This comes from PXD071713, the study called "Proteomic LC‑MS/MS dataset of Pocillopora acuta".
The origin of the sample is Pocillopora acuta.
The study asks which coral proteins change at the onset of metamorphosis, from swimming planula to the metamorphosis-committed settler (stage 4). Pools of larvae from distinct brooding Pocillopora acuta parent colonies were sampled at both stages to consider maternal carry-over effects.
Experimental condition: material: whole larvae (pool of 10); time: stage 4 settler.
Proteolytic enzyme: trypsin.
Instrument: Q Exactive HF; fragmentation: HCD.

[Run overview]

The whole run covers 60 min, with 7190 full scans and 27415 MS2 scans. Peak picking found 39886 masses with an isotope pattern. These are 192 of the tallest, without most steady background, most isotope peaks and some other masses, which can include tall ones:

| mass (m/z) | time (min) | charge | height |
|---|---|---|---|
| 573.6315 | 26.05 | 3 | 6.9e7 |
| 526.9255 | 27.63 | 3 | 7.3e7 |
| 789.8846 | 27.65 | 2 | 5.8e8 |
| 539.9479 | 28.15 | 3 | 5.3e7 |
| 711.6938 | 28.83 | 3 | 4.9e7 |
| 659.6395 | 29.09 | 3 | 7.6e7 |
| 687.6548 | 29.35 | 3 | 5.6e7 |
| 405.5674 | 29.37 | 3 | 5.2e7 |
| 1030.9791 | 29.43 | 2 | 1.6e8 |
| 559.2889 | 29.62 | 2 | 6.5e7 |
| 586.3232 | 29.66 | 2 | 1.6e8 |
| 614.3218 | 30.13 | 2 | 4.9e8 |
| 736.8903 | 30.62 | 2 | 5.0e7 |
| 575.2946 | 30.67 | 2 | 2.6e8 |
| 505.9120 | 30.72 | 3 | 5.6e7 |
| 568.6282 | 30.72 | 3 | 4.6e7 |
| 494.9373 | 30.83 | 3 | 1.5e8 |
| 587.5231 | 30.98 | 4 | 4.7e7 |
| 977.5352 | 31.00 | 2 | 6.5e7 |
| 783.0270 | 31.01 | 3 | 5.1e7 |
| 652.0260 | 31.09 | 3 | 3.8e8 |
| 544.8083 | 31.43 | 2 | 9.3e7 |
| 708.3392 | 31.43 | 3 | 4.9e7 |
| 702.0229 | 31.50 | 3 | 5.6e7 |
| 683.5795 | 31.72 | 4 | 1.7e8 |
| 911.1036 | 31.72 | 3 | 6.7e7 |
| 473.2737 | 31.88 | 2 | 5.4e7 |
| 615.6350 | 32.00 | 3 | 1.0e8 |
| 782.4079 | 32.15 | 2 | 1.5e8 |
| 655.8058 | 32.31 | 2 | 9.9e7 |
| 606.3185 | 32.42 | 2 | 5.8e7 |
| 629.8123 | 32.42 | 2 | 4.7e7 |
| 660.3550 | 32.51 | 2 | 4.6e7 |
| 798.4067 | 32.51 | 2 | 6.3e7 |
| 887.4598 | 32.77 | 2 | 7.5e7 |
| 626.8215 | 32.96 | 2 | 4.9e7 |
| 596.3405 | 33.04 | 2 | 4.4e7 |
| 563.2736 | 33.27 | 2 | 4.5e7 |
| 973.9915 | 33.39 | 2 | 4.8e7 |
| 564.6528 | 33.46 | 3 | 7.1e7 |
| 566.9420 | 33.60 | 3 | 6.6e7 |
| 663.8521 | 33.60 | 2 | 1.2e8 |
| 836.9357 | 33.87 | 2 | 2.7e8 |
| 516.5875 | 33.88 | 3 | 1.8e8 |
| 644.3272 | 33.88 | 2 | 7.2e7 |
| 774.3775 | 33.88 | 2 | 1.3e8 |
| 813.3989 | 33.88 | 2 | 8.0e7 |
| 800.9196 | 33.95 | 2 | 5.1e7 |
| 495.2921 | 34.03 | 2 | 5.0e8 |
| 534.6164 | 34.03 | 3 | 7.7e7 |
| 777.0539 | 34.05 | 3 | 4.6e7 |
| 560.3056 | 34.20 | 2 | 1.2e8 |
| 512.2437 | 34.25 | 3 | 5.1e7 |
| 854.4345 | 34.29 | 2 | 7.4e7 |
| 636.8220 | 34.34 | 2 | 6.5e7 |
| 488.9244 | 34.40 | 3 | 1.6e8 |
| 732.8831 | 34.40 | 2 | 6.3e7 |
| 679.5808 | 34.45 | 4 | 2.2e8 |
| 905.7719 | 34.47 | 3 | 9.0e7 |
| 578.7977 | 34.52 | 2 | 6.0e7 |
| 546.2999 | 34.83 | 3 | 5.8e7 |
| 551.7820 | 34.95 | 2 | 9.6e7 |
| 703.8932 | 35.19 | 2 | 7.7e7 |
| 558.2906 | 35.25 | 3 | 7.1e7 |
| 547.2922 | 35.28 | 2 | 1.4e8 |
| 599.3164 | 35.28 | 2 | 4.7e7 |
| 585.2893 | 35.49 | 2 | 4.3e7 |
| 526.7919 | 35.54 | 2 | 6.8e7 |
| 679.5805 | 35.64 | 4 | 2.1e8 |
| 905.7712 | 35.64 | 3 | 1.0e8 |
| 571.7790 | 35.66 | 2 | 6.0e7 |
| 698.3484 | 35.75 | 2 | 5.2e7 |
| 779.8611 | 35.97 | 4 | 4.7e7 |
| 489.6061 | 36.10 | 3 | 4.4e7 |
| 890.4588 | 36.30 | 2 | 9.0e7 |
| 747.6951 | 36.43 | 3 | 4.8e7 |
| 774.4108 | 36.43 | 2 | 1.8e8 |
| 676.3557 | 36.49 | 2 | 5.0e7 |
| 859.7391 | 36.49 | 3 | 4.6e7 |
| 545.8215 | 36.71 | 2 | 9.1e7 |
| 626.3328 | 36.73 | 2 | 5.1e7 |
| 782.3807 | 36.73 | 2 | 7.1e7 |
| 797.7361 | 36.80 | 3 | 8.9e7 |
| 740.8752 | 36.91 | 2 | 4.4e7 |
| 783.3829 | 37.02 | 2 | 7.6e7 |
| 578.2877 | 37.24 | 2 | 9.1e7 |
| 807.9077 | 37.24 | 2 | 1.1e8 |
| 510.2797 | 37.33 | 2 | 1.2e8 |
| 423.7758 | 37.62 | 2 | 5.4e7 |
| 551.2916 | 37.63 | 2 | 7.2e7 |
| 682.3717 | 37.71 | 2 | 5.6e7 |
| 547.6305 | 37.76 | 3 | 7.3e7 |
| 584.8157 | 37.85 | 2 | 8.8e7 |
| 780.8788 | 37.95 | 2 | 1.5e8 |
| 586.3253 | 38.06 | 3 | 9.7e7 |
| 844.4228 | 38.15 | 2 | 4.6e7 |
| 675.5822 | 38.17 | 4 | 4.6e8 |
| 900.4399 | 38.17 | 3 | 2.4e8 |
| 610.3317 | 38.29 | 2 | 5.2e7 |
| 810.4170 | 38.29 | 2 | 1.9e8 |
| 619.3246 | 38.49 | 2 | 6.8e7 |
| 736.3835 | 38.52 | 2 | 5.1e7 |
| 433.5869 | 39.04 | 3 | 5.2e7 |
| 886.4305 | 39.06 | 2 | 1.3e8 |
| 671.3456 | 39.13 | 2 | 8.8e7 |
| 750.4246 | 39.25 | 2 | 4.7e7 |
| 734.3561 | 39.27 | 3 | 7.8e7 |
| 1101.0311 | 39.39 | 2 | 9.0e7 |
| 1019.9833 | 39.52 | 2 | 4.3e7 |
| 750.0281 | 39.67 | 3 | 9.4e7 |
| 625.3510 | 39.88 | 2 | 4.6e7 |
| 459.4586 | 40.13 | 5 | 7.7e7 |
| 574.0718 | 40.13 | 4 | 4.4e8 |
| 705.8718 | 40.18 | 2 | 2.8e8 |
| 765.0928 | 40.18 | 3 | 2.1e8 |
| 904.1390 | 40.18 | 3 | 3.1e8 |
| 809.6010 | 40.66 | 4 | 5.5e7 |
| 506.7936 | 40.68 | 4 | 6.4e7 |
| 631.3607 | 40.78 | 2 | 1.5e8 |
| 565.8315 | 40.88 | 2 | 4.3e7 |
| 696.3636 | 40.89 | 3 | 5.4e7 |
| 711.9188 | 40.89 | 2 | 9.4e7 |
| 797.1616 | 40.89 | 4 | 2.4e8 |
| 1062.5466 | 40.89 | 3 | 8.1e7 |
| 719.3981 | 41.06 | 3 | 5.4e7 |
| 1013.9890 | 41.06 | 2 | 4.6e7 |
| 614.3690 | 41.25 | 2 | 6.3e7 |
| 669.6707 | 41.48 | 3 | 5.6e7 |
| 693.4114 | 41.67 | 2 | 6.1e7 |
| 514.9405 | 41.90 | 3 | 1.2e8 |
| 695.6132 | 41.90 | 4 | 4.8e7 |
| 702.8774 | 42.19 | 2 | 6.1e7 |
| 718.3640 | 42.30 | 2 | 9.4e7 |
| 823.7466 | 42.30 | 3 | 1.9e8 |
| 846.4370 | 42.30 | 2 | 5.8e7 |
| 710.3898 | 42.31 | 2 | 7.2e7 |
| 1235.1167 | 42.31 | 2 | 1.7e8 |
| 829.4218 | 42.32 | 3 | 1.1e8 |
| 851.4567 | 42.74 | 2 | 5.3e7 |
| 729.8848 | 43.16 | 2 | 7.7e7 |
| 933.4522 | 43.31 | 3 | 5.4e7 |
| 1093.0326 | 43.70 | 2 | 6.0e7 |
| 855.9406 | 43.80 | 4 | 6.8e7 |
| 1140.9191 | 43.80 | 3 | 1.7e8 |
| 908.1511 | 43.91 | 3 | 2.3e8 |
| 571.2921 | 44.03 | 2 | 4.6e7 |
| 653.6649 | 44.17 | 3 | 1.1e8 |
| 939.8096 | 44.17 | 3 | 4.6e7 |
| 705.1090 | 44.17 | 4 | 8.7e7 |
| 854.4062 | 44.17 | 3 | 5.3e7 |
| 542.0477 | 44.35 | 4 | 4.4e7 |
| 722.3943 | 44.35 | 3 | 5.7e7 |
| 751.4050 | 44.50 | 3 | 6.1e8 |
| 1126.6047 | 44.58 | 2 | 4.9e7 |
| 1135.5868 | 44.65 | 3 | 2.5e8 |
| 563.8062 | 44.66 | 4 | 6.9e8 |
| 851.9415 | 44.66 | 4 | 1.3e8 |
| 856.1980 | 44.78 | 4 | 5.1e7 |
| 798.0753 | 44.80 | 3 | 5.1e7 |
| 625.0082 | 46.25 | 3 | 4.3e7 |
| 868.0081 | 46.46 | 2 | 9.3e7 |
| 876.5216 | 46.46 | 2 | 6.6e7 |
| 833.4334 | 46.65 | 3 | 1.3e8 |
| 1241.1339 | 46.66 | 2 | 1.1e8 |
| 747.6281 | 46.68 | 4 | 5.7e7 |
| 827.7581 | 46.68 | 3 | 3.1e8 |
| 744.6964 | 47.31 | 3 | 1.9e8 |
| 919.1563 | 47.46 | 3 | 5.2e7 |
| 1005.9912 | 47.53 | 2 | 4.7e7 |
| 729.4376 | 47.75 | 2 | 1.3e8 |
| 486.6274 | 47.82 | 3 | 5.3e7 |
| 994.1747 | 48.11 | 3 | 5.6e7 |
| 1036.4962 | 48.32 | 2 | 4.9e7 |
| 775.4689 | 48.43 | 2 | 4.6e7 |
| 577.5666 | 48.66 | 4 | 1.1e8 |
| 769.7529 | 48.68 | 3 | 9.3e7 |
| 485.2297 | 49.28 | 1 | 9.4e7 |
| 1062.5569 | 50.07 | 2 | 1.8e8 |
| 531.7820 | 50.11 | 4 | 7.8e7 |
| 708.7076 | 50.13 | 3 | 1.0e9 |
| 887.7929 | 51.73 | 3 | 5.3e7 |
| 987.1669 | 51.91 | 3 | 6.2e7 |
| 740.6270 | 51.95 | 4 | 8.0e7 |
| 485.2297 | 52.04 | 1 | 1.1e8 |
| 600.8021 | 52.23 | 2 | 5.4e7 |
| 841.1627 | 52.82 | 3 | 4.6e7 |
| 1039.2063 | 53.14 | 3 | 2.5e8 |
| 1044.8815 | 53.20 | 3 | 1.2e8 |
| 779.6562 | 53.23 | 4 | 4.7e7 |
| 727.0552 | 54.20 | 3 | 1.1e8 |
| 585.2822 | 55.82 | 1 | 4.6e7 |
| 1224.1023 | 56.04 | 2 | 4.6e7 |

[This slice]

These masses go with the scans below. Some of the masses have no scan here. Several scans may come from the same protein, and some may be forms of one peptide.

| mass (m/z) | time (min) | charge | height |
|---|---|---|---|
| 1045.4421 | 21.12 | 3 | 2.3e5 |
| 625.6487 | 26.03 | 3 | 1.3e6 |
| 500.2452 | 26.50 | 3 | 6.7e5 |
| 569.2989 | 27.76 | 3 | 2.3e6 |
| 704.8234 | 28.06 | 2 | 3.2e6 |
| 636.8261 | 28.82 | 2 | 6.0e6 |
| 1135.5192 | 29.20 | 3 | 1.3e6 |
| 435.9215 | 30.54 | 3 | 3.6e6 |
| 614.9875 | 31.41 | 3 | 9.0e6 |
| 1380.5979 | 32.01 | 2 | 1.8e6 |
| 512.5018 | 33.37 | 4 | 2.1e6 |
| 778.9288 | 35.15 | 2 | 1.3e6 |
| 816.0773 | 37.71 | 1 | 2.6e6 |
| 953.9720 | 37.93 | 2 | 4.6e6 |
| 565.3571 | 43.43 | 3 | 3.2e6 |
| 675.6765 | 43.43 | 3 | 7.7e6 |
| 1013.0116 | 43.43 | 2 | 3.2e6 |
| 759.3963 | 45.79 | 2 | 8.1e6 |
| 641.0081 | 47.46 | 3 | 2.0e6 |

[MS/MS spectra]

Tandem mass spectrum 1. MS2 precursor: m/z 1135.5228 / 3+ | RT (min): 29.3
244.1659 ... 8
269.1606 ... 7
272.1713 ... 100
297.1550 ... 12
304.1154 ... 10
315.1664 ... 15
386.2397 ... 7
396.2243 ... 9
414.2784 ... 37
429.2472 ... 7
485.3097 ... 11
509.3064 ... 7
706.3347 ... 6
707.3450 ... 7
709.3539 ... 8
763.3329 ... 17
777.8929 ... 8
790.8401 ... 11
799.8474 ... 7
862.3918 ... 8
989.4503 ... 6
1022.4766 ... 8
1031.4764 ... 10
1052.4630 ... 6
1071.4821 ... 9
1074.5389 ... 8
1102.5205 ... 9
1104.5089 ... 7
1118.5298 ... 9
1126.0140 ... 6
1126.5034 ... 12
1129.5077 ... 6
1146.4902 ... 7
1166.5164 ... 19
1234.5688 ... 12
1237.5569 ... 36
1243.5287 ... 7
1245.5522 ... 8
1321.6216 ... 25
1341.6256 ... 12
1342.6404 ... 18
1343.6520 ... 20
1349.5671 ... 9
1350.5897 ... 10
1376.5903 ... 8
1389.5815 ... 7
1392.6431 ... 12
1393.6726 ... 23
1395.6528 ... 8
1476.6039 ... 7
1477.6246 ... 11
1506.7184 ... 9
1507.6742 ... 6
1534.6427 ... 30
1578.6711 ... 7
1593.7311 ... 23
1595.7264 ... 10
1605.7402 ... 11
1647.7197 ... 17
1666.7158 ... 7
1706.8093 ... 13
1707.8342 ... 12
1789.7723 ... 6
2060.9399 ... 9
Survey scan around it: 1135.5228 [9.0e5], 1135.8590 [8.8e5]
Potential peptides: unassigned

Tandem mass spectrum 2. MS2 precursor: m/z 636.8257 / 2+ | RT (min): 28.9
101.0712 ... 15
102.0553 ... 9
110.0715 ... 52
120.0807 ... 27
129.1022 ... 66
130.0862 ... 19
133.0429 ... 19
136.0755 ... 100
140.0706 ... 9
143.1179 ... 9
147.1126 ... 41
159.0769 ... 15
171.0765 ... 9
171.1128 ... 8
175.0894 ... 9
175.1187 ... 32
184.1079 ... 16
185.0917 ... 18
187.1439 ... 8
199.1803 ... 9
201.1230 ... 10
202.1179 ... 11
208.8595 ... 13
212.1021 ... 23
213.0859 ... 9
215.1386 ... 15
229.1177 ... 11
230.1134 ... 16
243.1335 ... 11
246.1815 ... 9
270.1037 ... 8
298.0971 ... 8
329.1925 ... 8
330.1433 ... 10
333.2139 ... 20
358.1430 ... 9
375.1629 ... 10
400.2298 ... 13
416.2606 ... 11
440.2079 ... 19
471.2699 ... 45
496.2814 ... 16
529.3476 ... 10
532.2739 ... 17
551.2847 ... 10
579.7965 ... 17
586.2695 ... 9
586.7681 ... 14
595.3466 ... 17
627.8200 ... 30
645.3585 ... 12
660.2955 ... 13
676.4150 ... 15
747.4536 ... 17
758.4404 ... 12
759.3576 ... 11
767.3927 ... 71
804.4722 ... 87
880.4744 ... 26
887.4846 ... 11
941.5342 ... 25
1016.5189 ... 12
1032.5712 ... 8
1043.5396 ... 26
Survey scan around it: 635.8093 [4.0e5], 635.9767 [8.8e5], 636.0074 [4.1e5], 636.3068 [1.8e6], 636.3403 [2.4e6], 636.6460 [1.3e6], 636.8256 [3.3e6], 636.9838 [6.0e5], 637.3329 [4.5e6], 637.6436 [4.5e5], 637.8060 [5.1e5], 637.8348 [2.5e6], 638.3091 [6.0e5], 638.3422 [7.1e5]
Potential peptides: {"QTYLGDVYSVK": 0.99}
Explained peaks: 147.1126 [y1]; 246.1815 [y2]; 333.2139 [y3]; 496.2814 [y4]; 595.3466 [y5]; 767.3927 [y7]; 880.4744 [y8]; 1043.5396 [y9]; 230.1134 [b2]; 129.1022 [y1-H2O]; 130.0862 [y1-NH3]; 212.1021 [b2-H2O]; 213.0859 [b2-NH3]; 375.1629 [b3-H2O]; 660.2955 [b6-H2O]; 101.0712 [a1]; 202.1179 [a2]; 627.8200 [p-H2O^2]; 136.0755 [immonium Y]

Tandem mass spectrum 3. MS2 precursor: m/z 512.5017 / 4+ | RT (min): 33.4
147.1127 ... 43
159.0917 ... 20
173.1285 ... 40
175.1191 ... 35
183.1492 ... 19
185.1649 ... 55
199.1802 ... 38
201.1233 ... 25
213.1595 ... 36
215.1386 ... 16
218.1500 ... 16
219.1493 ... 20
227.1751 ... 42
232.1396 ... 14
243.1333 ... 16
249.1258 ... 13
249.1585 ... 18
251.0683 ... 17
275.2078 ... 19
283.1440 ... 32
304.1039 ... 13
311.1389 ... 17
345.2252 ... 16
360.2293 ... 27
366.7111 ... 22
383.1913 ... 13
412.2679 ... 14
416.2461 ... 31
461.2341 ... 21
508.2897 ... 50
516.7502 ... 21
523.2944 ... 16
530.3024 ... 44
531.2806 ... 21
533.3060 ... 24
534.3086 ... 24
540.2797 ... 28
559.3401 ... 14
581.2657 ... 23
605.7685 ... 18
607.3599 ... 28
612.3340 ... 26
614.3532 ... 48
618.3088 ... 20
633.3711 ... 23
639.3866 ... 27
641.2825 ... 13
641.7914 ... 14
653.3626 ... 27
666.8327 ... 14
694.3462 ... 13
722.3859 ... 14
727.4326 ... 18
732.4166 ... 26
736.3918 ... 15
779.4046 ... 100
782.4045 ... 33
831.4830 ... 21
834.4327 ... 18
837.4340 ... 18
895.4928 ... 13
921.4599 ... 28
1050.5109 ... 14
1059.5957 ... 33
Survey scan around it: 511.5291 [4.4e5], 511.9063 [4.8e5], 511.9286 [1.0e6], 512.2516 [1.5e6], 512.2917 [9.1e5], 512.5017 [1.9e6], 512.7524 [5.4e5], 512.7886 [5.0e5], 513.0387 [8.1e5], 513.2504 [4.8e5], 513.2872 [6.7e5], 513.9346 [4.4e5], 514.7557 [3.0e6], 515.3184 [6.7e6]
Potential peptides: {"LVFYLEAC[Carbamidomethyl]ESGSMFHKK at M+1": 0.99}
Explained peaks: 147.1127 [y1]; 275.2078 [y2]; 412.2679 [y3]; 559.3401 [y4]; 834.4327 [y7]; 921.4599 [y8]; 461.2341 [y8^2]; 1050.5109 [y9]; 605.7685 [y10^2]; 641.2825 [y11^2]; 213.1595 [b2]; 360.2293 [b3]; 523.2944 [b4]; 516.7502 [y9-H2O^2]; 185.1649 [a2]

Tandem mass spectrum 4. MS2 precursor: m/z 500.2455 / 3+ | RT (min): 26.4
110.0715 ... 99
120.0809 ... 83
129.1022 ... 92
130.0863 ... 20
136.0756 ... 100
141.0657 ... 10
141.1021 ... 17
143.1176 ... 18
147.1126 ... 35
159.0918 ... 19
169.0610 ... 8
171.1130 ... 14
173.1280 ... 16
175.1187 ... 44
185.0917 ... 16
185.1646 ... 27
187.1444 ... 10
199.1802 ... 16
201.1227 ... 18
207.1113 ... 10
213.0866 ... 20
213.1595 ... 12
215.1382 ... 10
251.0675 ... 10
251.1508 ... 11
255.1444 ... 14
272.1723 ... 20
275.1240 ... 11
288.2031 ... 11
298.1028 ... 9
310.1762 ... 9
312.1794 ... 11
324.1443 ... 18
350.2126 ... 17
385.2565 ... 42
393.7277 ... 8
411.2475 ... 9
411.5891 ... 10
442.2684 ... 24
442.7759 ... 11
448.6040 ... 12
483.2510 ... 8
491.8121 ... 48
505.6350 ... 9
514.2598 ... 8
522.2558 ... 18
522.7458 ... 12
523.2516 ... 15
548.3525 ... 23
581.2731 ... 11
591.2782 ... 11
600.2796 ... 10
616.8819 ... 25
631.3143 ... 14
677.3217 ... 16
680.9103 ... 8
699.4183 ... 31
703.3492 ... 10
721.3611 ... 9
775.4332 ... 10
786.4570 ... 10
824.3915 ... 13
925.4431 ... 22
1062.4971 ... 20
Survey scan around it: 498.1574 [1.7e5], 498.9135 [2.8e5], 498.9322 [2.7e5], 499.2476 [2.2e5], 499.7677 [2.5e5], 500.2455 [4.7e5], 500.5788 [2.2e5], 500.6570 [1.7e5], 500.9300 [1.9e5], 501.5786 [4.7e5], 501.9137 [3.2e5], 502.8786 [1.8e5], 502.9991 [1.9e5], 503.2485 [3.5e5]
Potential peptides: not identified

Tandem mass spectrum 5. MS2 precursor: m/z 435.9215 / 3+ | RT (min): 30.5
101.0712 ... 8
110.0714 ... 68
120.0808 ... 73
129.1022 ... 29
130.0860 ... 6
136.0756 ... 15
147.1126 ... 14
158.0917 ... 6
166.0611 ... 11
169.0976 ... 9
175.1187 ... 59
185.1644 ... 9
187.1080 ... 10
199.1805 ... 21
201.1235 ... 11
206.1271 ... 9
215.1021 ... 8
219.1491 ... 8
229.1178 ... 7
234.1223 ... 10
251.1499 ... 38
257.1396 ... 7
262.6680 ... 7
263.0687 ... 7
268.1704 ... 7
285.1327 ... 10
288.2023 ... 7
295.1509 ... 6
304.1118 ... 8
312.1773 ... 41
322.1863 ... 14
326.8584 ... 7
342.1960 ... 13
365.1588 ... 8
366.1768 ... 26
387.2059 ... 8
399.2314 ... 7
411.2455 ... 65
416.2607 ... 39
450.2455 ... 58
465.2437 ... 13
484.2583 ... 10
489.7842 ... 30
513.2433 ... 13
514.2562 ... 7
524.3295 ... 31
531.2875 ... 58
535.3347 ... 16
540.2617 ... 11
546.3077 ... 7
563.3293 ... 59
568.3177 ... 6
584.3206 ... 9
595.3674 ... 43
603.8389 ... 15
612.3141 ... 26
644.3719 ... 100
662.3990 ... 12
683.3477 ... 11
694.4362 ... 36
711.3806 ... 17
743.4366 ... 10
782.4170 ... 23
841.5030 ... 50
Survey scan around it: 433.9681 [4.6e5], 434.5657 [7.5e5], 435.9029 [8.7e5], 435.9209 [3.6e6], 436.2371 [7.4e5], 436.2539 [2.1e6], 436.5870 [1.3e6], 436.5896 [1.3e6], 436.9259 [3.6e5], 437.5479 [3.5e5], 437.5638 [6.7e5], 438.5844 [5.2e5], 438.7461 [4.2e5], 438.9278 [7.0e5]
Potential peptides: {"VDLHFVAIVHR": 0.90}
Explained peaks: 175.1187 [y1]; 312.1773 [y2]; 411.2455 [y3]; 206.1271 [y3^2]; 524.3295 [y4]; 262.6680 [y4^2]; 595.3674 [y5]; 694.4362 [y6]; 841.5030 [y7]; 489.7842 [y8^2]; 326.8584 [y8^3]; 603.8389 [y10^2]; 215.1021 [b2]; 465.2437 [b4]; 612.3141 [b5]; 711.3806 [b6]; 782.4170 [b7]; 158.0917 [y1-NH3]; 295.1509 [y2-NH3]; 187.1080 [a2]; 584.3206 [a5]; 201.1235 [internal DL-CO]; 229.1178 [internal DL]; 257.1396 [internal HF-CO]; 285.1327 [internal HF]; 366.1768 [internal DLH]; 513.2433 [internal DLHF]; 110.0714 [immonium H]; 120.0808 [immonium F]
Apparently also in the isolation window: IHAQLVLDQLR (3+), giving 251.1499 [b2]; 288.2023 [y2]; 322.1863 [b3]; 416.2607 [y3]; 450.2455 [b4]; 531.2875 [y4]; 563.3293 [b5]; 644.3719 [y5]; 662.3990 [b6]; 743.4366 [y6]

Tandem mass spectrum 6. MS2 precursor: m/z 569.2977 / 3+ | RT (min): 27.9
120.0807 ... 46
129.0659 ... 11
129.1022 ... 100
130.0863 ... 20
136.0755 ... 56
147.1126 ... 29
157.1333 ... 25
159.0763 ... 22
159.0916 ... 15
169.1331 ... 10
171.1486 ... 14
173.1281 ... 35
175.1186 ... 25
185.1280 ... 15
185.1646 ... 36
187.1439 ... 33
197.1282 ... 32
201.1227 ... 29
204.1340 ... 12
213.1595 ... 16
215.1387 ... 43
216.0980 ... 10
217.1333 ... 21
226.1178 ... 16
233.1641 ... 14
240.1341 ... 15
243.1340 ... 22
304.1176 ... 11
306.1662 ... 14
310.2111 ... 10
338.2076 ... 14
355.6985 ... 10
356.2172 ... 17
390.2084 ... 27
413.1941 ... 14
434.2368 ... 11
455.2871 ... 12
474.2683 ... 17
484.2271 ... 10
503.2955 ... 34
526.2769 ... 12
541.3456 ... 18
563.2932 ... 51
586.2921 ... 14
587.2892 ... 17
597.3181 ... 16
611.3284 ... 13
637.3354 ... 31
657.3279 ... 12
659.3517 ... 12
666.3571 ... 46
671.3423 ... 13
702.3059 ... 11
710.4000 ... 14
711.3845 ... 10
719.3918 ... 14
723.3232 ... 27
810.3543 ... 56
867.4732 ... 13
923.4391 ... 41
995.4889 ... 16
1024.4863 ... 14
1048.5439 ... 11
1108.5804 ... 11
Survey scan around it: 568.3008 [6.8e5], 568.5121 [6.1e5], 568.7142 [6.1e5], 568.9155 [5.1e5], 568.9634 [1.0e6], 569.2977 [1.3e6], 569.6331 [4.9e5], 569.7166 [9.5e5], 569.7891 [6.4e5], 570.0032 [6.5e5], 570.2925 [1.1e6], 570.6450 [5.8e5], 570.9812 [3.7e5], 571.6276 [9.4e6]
Potential peptides: {"IAGFHAIGGSQYINTR at M+1": 0.99}
Explained peaks: 175.1186 [y1]; 390.2084 [y3]; 503.2955 [y4]; 666.3571 [y5]; 995.4889 [y9]; 1108.5804 [y10]; 185.1280 [b2]; 526.2769 [b5]; 597.3181 [b6]; 710.4000 [b7]; 355.6985 [b7^2]; 157.1333 [a2]; 563.2932 [p-NH3^3]; 413.1941 [internal AGFH]; 120.0807 [immonium F]; 136.0755 [immonium Y]

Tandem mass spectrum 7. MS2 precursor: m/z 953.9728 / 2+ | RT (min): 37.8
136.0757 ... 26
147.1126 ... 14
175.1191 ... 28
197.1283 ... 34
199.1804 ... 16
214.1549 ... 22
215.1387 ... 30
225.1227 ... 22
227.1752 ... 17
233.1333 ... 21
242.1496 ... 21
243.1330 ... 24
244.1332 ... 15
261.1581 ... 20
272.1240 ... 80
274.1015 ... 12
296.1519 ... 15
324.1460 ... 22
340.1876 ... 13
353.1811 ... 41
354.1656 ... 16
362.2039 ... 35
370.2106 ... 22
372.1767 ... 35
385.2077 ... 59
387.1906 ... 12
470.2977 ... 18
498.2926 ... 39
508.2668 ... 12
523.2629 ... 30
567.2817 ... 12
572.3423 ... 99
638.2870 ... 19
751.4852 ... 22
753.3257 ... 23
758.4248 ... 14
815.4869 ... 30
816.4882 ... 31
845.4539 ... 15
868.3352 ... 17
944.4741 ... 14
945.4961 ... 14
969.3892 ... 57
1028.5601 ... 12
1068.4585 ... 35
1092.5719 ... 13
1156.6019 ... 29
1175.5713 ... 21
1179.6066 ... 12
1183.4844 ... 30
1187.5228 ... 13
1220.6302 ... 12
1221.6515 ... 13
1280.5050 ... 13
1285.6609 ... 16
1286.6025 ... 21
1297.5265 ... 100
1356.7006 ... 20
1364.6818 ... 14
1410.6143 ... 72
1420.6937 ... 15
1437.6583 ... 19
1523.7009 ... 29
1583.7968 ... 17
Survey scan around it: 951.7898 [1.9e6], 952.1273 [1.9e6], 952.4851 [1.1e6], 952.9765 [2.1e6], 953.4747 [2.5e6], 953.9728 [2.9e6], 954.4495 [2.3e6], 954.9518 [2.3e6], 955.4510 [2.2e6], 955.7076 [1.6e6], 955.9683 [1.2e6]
Potential peptides: {"QLQVDFSNESWPITGGK at M+1": 0.90}
Explained peaks: 147.1126 [y1]; 261.1581 [y3]; 362.2039 [y4]; 572.3423 [y6]; 758.4248 [y7]; 845.4539 [y8]; 1175.5713 [y11]; 1437.6583 [y13]; 242.1496 [b2]; 370.2106 [b3]; 244.1332 [y3-NH3]; 225.1227 [b2-NH3]; 353.1811 [b3-NH3]; 567.2817 [b5-NH3]; 214.1549 [a2]; 944.4741 [p-H2O^2]

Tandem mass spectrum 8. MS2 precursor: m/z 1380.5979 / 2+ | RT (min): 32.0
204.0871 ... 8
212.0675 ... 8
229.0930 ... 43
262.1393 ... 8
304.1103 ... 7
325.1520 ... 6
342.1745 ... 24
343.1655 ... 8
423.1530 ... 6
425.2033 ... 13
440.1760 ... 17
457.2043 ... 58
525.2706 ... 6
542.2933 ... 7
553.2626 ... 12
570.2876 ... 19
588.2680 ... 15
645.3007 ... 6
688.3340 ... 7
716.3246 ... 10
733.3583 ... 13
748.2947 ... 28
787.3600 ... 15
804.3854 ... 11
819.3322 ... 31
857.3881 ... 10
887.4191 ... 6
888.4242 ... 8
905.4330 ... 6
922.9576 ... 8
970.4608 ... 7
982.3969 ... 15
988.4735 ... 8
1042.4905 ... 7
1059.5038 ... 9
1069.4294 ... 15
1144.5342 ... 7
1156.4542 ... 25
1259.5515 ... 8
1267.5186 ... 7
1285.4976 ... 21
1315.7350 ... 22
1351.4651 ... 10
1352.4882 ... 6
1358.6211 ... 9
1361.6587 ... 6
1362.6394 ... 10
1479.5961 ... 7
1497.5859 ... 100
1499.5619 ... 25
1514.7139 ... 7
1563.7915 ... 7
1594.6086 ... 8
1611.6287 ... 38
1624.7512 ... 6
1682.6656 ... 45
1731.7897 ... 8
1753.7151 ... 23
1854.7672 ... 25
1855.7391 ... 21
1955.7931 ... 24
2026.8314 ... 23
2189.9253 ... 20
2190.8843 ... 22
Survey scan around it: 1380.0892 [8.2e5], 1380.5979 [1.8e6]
Potential peptides: {"NNIDIYATTAANPDESSYAC[Carbamidomethyl]YYDK at M+1": 0.99}
Explained peaks: 262.1393 [y2]; 425.2033 [y3]; 588.2680 [y4]; 748.2947 [y5]; 819.3322 [y6]; 982.3969 [y7]; 1069.4294 [y8]; 1156.4542 [y9]; 1285.4976 [y10]; 1497.5859 [y12]; 1611.6287 [y13]; 1682.6656 [y14]; 1753.7151 [y15]; 1854.7672 [y16]; 1955.7931 [y17]; 2026.8314 [y18]; 229.0930 [b2]; 342.1745 [b3]; 457.2043 [b4]; 570.2876 [b5]; 733.3583 [b6]; 804.3854 [b7]; 905.4330 [b8]; 1594.6086 [y13-NH3]; 212.0675 [b2-NH3]; 325.1520 [b3-NH3]; 440.1760 [b4-NH3]; 553.2626 [b5-NH3]; 716.3246 [b6-NH3]; 787.3600 [b7-NH3]; 887.4191 [b8-H2O]; 988.4735 [b9-H2O]; 1059.5038 [b10-H2O]; 542.2933 [a5]; 888.4242 [b8-H2O M+1]

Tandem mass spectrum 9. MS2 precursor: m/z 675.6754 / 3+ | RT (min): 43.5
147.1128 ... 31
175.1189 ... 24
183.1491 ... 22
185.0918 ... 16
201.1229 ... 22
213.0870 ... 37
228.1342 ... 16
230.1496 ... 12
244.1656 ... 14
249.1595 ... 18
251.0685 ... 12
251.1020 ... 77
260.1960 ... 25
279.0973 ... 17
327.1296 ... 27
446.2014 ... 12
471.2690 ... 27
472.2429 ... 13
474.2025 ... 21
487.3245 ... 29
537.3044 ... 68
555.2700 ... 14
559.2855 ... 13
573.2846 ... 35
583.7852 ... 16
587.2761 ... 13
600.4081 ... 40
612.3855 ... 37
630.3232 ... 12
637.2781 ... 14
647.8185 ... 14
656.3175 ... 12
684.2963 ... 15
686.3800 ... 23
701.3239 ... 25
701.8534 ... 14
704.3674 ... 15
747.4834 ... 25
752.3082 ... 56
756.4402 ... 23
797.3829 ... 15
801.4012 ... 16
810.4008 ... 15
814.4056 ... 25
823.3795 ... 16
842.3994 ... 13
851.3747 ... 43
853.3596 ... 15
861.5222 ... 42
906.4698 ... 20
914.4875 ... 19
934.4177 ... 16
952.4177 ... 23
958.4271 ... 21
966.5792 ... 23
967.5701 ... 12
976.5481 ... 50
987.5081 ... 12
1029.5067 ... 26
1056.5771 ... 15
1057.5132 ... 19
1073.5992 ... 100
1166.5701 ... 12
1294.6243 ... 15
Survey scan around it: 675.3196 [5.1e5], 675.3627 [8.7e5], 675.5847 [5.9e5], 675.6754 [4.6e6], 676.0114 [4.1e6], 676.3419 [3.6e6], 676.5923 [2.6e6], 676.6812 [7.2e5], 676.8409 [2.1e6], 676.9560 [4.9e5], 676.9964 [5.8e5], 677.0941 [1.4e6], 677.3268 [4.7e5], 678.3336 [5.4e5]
Potential peptides: {"DYTKEDVTPN[Deamidated]NFLNILK": 0.90, "DYTKEDVTPNN[Deamidated]FLNILK": 0.10}
The site of the modification is ambiguous.
Explained peaks (top candidate): 147.1128 [y1]; 260.1960 [y2]; 487.3245 [y4]; 244.1656 [y4^2]; 600.4081 [y5]; 747.4834 [y6]; 861.5222 [y7]; 976.5481 [y8]; 1073.5992 [y9]; 537.3044 [y9^2]; 279.0973 [b2]; 637.2781 [b5]; 752.3082 [b6]; 851.3747 [b7]; 952.4177 [b8]; 1056.5771 [y9-NH3]; 934.4177 [b8-H2O]; 251.1020 [a2]; 823.3795 [a7]; 185.0918 [internal PN[Deamidated]-CO]; 201.1229 [internal VT]; 213.0870 [internal PN[Deamidated]]; 228.1342 [internal LN]; 230.1496 [internal TK]; 327.1296 [internal PN[Deamidated]N]; 472.2429 [internal KEDV]; 701.3239 [internal PN[Deamidated]NFLN]

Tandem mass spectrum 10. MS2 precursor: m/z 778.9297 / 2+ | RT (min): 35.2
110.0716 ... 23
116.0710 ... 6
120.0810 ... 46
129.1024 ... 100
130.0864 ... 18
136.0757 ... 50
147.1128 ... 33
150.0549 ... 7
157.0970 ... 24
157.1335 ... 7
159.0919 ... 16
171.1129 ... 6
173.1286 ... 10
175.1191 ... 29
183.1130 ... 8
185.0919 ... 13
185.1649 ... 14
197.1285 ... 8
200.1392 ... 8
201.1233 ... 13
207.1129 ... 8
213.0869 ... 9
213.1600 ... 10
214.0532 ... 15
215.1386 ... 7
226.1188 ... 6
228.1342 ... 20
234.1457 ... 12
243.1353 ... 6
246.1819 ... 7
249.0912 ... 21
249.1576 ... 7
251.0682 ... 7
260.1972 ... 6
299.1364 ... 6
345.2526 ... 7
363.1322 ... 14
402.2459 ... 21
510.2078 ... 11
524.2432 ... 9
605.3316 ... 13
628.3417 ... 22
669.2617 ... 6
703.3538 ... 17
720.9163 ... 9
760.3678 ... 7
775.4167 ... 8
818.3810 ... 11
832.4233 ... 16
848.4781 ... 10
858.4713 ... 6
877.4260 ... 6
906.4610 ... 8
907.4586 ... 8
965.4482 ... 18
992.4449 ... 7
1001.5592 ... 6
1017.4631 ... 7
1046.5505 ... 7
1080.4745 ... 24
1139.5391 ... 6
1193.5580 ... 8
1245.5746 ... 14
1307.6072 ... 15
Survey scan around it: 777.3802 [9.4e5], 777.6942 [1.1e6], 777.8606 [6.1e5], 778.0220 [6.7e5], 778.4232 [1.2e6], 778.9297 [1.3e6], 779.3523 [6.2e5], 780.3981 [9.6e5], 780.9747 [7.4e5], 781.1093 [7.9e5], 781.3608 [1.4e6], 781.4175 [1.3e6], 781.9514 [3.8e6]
Potential peptides: {"DPTQLHFTVVALSK at M+1": 0.65}
Explained peaks: 147.1128 [y1]; 234.1457 [y2]; 720.9163 [y13^2]; 213.0869 [b2]; 129.1024 [y1-H2O]; 130.0864 [y1-NH3]; 185.0919 [a2]; 110.0716 [immonium H]; 120.0810 [immonium F]

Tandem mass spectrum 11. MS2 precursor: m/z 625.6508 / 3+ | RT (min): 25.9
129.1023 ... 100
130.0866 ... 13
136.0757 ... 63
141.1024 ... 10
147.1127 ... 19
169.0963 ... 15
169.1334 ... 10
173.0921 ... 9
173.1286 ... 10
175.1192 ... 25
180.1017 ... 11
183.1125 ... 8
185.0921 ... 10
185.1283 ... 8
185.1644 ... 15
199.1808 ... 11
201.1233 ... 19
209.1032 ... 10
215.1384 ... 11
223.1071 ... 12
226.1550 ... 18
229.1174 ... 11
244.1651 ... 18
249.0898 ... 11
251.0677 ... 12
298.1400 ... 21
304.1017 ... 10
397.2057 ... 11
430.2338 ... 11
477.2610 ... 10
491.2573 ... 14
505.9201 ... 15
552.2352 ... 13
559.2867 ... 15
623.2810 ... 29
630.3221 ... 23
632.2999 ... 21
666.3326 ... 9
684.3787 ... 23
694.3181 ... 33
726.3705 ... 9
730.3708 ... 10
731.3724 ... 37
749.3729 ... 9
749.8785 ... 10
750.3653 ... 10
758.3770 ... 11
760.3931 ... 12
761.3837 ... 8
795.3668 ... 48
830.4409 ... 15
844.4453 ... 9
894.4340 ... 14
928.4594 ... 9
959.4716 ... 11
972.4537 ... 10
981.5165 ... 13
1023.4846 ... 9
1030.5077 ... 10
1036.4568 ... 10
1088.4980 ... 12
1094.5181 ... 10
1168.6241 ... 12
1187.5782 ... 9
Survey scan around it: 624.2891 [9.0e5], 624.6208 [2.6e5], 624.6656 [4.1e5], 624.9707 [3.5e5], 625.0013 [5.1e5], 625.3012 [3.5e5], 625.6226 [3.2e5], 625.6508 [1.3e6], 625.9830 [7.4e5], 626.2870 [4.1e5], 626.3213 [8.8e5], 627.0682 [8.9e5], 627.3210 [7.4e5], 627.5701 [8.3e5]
Potential peptides: {"TM[Oxidation]KPPIPAEVTAATM[Oxidation]ER": 0.99}
Explained peaks: 175.1192 [y1]; 623.2810 [y5]; 694.3181 [y6]; 795.3668 [y7]; 894.4340 [y8]; 1023.4846 [y9]; 1094.5181 [y10]; 749.8785 [y14^2]; 249.0898 [b2]; 684.3787 [b6]; 981.5165 [b9]; 491.2573 [b9^2]; 559.2867 [y5-CH4SO]; 630.3221 [y6-CH4SO]; 731.3724 [y7-CH4SO]; 830.4409 [y8-CH4SO]; 185.0921 [b2-CH4SO]; 298.1400 [internal PAE]; 397.2057 [internal PAEV]

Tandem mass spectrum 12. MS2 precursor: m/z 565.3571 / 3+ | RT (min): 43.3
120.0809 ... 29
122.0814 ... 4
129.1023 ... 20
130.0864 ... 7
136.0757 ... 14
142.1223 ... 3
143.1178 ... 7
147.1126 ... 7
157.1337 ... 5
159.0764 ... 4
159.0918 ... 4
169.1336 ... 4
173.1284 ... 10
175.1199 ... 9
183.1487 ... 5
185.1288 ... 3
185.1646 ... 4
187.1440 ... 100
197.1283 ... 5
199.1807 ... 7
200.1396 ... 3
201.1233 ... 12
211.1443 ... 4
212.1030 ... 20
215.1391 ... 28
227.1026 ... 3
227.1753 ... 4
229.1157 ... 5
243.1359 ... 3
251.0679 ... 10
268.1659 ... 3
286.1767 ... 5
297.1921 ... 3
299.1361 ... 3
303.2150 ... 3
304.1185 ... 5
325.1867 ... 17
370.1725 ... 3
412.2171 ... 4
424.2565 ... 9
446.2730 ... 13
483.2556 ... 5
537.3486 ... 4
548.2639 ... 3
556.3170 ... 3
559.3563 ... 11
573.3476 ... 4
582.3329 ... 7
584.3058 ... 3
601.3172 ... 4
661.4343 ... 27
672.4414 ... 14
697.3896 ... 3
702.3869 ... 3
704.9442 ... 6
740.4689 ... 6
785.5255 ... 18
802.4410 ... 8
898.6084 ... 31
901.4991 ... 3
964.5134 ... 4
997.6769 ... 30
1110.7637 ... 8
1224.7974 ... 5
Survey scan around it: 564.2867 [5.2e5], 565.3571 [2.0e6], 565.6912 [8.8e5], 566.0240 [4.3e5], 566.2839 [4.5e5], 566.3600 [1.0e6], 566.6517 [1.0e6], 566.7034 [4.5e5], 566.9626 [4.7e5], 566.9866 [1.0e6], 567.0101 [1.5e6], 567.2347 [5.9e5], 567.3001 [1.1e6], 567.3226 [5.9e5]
Potential peptides: {"TLASPNIVIILIGNKK": 0.99}
Explained peaks: 147.1126 [y1]; 446.2730 [y4]; 559.3563 [y5]; 672.4414 [y6]; 785.5255 [y7]; 898.6084 [y8]; 997.6769 [y9]; 1110.7637 [y10]; 1224.7974 [y11]; 661.4343 [y12^2]; 704.9442 [y13^2]; 740.4689 [y14^2]; 215.1391 [b2]; 286.1767 [b3]; 584.3058 [b6]; 697.3896 [b7]; 129.1023 [y1-H2O]; 130.0864 [y1-NH3]; 197.1283 [b2-H2O]; 268.1659 [b3-H2O]; 187.1440 [a2]; 157.1337 [internal LA-CO]; 159.0764 [internal AS]; 185.1288 [internal LA]; 199.1807 [internal II-CO]; 212.1030 [internal PN]; 227.1753 [internal II]; 299.1361 [internal SPN]; 325.1867 [internal PNI]; 370.1725 [internal ASPN]; 412.2171 [internal SPNI]; 424.2565 [internal PNIV]

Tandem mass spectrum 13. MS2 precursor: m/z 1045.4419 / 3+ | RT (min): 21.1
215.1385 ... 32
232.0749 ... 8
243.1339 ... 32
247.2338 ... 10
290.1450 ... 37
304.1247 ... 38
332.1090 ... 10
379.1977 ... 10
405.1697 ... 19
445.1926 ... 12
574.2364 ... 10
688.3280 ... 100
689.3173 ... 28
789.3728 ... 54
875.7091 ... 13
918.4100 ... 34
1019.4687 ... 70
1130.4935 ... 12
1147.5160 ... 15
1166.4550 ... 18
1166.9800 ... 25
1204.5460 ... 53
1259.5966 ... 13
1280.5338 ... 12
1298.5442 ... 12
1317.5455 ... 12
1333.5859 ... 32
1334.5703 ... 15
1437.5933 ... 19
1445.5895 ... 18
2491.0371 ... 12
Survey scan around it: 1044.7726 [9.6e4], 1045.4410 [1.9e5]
Potential peptides: {"LESDENIC[Carbamidomethyl]EAHAAC[Carbamidomethyl]AQ[Deamidated]EGQTETPSVDDR at M+1": 0.45, "LESDENIC[Carbamidomethyl]EAHAAC[Carbamidomethyl]AQEGQTETPSVDDR at M+2": 0.35}
The 1 Da shift has two readings: isotope or deamidation.
Explained peaks (top candidate): 290.1450 [y2]; 405.1697 [y3]; 688.3280 [y6]; 789.3728 [y7]; 918.4100 [y8]; 1019.4687 [y9]; 1147.5160 [y10]; 1204.5460 [y11]; 1333.5859 [y12]; 1166.9800 [y21^2]; 1280.5338 [y23^2]; 243.1339 [b2]; 445.1926 [b4]; 574.2364 [b5]; 1298.5442 [b11]; 1130.4935 [y10-NH3]; 1445.5895 [y13-NH3]; 1437.5933 [y26-NH3^2]; 215.1385 [a2]; 232.0749 [internal AC[Carbamidomethyl]]; 332.1090 [internal ESD]

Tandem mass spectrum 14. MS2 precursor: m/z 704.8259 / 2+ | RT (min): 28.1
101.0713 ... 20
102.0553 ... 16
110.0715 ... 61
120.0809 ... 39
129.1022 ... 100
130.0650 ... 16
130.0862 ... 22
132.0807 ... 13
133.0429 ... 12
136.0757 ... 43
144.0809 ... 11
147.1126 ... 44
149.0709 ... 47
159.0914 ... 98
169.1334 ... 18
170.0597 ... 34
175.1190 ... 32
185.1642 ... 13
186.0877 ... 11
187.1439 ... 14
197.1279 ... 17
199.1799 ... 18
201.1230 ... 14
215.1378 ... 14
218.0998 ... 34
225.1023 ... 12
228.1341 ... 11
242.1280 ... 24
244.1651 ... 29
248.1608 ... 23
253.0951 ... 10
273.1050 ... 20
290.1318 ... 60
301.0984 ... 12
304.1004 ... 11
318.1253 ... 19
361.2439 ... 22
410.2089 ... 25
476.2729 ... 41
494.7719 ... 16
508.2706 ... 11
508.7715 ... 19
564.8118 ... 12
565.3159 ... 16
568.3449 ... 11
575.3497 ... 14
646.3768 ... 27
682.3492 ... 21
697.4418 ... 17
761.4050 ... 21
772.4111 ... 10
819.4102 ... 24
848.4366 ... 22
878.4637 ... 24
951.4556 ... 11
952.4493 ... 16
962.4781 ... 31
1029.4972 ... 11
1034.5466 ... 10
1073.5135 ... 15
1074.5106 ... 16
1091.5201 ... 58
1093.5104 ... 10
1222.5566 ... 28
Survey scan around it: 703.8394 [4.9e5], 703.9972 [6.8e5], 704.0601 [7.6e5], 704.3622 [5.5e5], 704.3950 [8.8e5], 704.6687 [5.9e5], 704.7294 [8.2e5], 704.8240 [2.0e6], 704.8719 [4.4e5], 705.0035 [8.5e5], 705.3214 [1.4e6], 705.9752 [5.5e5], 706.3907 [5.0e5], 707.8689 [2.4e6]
Potential peptides: {"WMENSDAVDLTK": 0.99}
Explained peaks: 147.1126 [y1]; 248.1608 [y2]; 361.2439 [y3]; 476.2729 [y4]; 646.3768 [y6]; 761.4050 [y7]; 848.4366 [y8]; 962.4781 [y9]; 1091.5201 [y10]; 1222.5566 [y11]; 318.1253 [b2]; 129.1022 [y1-H2O]; 130.0862 [y1-NH3]; 1073.5135 [y10-H2O]; 290.1318 [a2]; 102.0553 [immonium E]; 159.0914 [immonium W]; 1074.5106 [y10-H2O M+1]

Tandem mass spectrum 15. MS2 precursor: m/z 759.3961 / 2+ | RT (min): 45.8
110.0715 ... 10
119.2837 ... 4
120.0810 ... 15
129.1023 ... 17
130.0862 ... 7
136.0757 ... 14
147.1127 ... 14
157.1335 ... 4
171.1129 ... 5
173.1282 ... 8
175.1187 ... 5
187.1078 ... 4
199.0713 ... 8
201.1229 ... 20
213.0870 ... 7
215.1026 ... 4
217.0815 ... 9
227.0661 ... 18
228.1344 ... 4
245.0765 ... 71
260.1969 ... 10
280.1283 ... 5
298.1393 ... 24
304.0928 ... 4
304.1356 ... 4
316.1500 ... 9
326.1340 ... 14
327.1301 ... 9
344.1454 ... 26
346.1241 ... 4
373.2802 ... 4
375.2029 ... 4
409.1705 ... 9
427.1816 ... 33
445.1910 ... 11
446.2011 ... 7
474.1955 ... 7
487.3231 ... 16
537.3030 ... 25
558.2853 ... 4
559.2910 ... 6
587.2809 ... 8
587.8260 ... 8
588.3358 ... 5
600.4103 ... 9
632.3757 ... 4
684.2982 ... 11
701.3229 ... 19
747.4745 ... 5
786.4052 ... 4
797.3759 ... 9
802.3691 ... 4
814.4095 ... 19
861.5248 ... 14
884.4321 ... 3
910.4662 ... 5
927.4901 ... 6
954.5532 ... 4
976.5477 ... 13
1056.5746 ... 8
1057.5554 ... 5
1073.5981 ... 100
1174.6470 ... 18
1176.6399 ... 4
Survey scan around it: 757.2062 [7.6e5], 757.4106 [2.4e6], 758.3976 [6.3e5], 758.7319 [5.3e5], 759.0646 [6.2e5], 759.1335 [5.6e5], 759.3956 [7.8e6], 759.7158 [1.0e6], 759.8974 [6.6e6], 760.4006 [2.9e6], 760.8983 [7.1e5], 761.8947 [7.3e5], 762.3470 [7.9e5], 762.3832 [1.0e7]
Against scan 9, the neutral mass is about 507.23 Da lighter. The peaks in common include that scan's y2, y4, y5, y6, y7, y8, y9 and y9^2. Moved by the same mass: scan 9's b6 to 245.0765 (b2 here), b7 to 344.1454 (b3 here), b8 to 445.1910 (b4 here).
Potential peptides: {"EDVTPN[Deamidated]NFLNILK": 0.90, "EDVTPNN[Deamidated]FLNILK": 0.10}
The site of the modification is ambiguous.
Explained peaks (top candidate): 147.1127 [y1]; 260.1969 [y2]; 373.2802 [y3]; 487.3231 [y4]; 600.4103 [y5]; 747.4745 [y6]; 861.5248 [y7]; 976.5477 [y8]; 1073.5981 [y9]; 537.3030 [y9^2]; 1174.6470 [y10]; 587.8260 [y10^2]; 245.0765 [b2]; 344.1454 [b3]; 445.1910 [b4]; 129.1023 [y1-H2O]; 130.0862 [y1-NH3]; 1056.5746 [y9-NH3]; 227.0661 [b2-H2O]; 326.1340 [b3-H2O]; 427.1816 [b4-H2O]; 217.0815 [a2]; 316.1500 [a3]; 173.1282 [internal VT-CO]; 187.1078 [internal DV-CO]; 201.1229 [internal VT]; 213.0870 [internal PN[Deamidated]]; 215.1026 [internal DV]; 228.1344 [internal LN]; 327.1301 [internal PN[Deamidated]N]; 375.2029 [internal NFL]; 474.1955 [internal PN[Deamidated]NF]; 587.2809 [internal PN[Deamidated]NFL]; 701.3229 [internal PN[Deamidated]NFLN]; 120.0810 [immonium F]

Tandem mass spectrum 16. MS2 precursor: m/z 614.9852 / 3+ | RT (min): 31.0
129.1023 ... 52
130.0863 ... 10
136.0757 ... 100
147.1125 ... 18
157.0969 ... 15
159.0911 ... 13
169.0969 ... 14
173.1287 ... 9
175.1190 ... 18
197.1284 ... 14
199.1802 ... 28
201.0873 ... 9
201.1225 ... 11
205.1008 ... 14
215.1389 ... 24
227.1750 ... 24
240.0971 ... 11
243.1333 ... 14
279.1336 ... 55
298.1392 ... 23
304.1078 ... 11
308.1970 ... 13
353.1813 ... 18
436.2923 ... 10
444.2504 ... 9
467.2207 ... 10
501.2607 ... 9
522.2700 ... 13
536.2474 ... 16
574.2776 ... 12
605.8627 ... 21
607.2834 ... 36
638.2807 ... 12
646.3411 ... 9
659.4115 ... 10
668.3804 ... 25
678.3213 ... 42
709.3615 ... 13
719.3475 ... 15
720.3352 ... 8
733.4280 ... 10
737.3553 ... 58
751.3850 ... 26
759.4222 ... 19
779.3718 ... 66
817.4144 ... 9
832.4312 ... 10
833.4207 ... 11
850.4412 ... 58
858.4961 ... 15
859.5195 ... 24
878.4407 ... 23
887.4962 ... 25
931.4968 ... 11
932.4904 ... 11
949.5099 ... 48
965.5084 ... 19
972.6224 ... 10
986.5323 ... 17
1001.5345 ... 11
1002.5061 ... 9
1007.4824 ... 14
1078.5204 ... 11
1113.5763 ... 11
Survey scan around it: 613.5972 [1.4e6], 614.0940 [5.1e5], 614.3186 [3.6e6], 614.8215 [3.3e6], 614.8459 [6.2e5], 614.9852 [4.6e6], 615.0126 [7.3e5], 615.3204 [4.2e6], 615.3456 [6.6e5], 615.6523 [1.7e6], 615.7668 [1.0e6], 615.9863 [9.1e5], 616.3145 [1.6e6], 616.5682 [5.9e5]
Potential peptides: {"TMKPPIPAEVTAATMER": 0.99}
Explained peaks: 175.1190 [y1]; 536.2474 [y4]; 607.2834 [y5]; 678.3213 [y6]; 779.3718 [y7]; 878.4407 [y8]; 1007.4824 [y9]; 1078.5204 [y10]; 668.3804 [b6]; 965.5084 [b9]; 205.1008 [a2]; 298.1392 [internal PAE]; 308.1970 [internal PPI]; 436.2923 [internal KPPI]

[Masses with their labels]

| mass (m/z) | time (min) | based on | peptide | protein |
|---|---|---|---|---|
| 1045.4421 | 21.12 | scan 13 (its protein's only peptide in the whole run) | LESDENIC[Carbamidomethyl]EAHAAC[Carbamidomethyl]AQ[Deamidated]EGQTETPSVDDR at M+1 (uncertain) | Ubiquitin carboxyl-terminal hydrolase (A0A3M6TFU9) (rests on one peptide) |
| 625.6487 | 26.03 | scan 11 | TM[Oxidation]KPPIPAEVTAATM[Oxidation]ER | Uncharacterized protein (A0A3M6UP65) |
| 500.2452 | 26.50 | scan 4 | unassigned | - |
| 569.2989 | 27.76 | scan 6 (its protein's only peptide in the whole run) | IAGFHAIGGSQYINTR at M+1 | UDP-glucuronosyltransferase (A0A3M6U033) (rests on one peptide) |
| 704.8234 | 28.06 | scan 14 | WMENSDAVDLTK | legumain (A0AAU9XFC9) |
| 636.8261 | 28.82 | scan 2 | QTYLGDVYSVK | legumain (A0AAU9XFC9) |
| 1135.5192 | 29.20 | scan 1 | unassigned | - |
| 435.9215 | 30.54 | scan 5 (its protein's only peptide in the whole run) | VDLHFVAIVHR | Ubiquitin carboxyl-terminal hydrolase (A0A3M6TFU9) (rests on one peptide) |
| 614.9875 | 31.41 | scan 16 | TMKPPIPAEVTAATMER | Uncharacterized protein (A0A3M6UP65) |
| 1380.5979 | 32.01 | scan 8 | NNIDIYATTAANPDESSYAC[Carbamidomethyl]YYDK at M+1 | legumain (A0AAU9XFC9) |
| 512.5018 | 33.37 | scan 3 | LVFYLEAC[Carbamidomethyl]ESGSMFHKK at M+1 | legumain (A0AAU9XFC9) |
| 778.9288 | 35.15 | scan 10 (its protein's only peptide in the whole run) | DPTQLHFTVVALSK at M+1 (uncertain) | Ubiquitin carboxyl-terminal hydrolase (A0A3M6TFU9), if the peptide is right (rests on one peptide) |
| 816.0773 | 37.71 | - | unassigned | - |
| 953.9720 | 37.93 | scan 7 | QLQVDFSNESWPITGGK at M+1 | Uncharacterized protein (A0A3M6TT20) |
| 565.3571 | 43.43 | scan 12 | TLASPNIVIILIGNKK | Ras-related protein Rab-4B (A0A3M6USV6) |
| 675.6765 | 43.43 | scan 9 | DYTKEDVTPN[Deamidated]NFLNILK (site uncertain) | legumain (A0AAU9XFC9) |
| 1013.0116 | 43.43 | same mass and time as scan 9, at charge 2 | DYTKEDVTPN[Deamidated]NFLNILK (site uncertain) | legumain (A0AAU9XFC9) |
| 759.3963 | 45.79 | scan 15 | EDVTPN[Deamidated]NFLNILK (site uncertain) | legumain (A0AAU9XFC9) |
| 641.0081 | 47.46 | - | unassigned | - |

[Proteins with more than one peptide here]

- Scans 2, 3, 8, 9, 14 and 15: 6 peptides of legumain (PMEA_00022490, A0AAU9XFC9, Pocillopora meandrina). These scans cover residues 95-111, 175-191, 194-217 and 220-242 of its 428 residues.
- Scans 5 and 13: 2 peptides of Ubiquitin carboxyl-terminal hydrolase (pdam_00008687, A0A3M6TFU9, Pocillopora damicornis). These scans cover residues 131-169 of its 224 residues. Scan 10 may belong here too.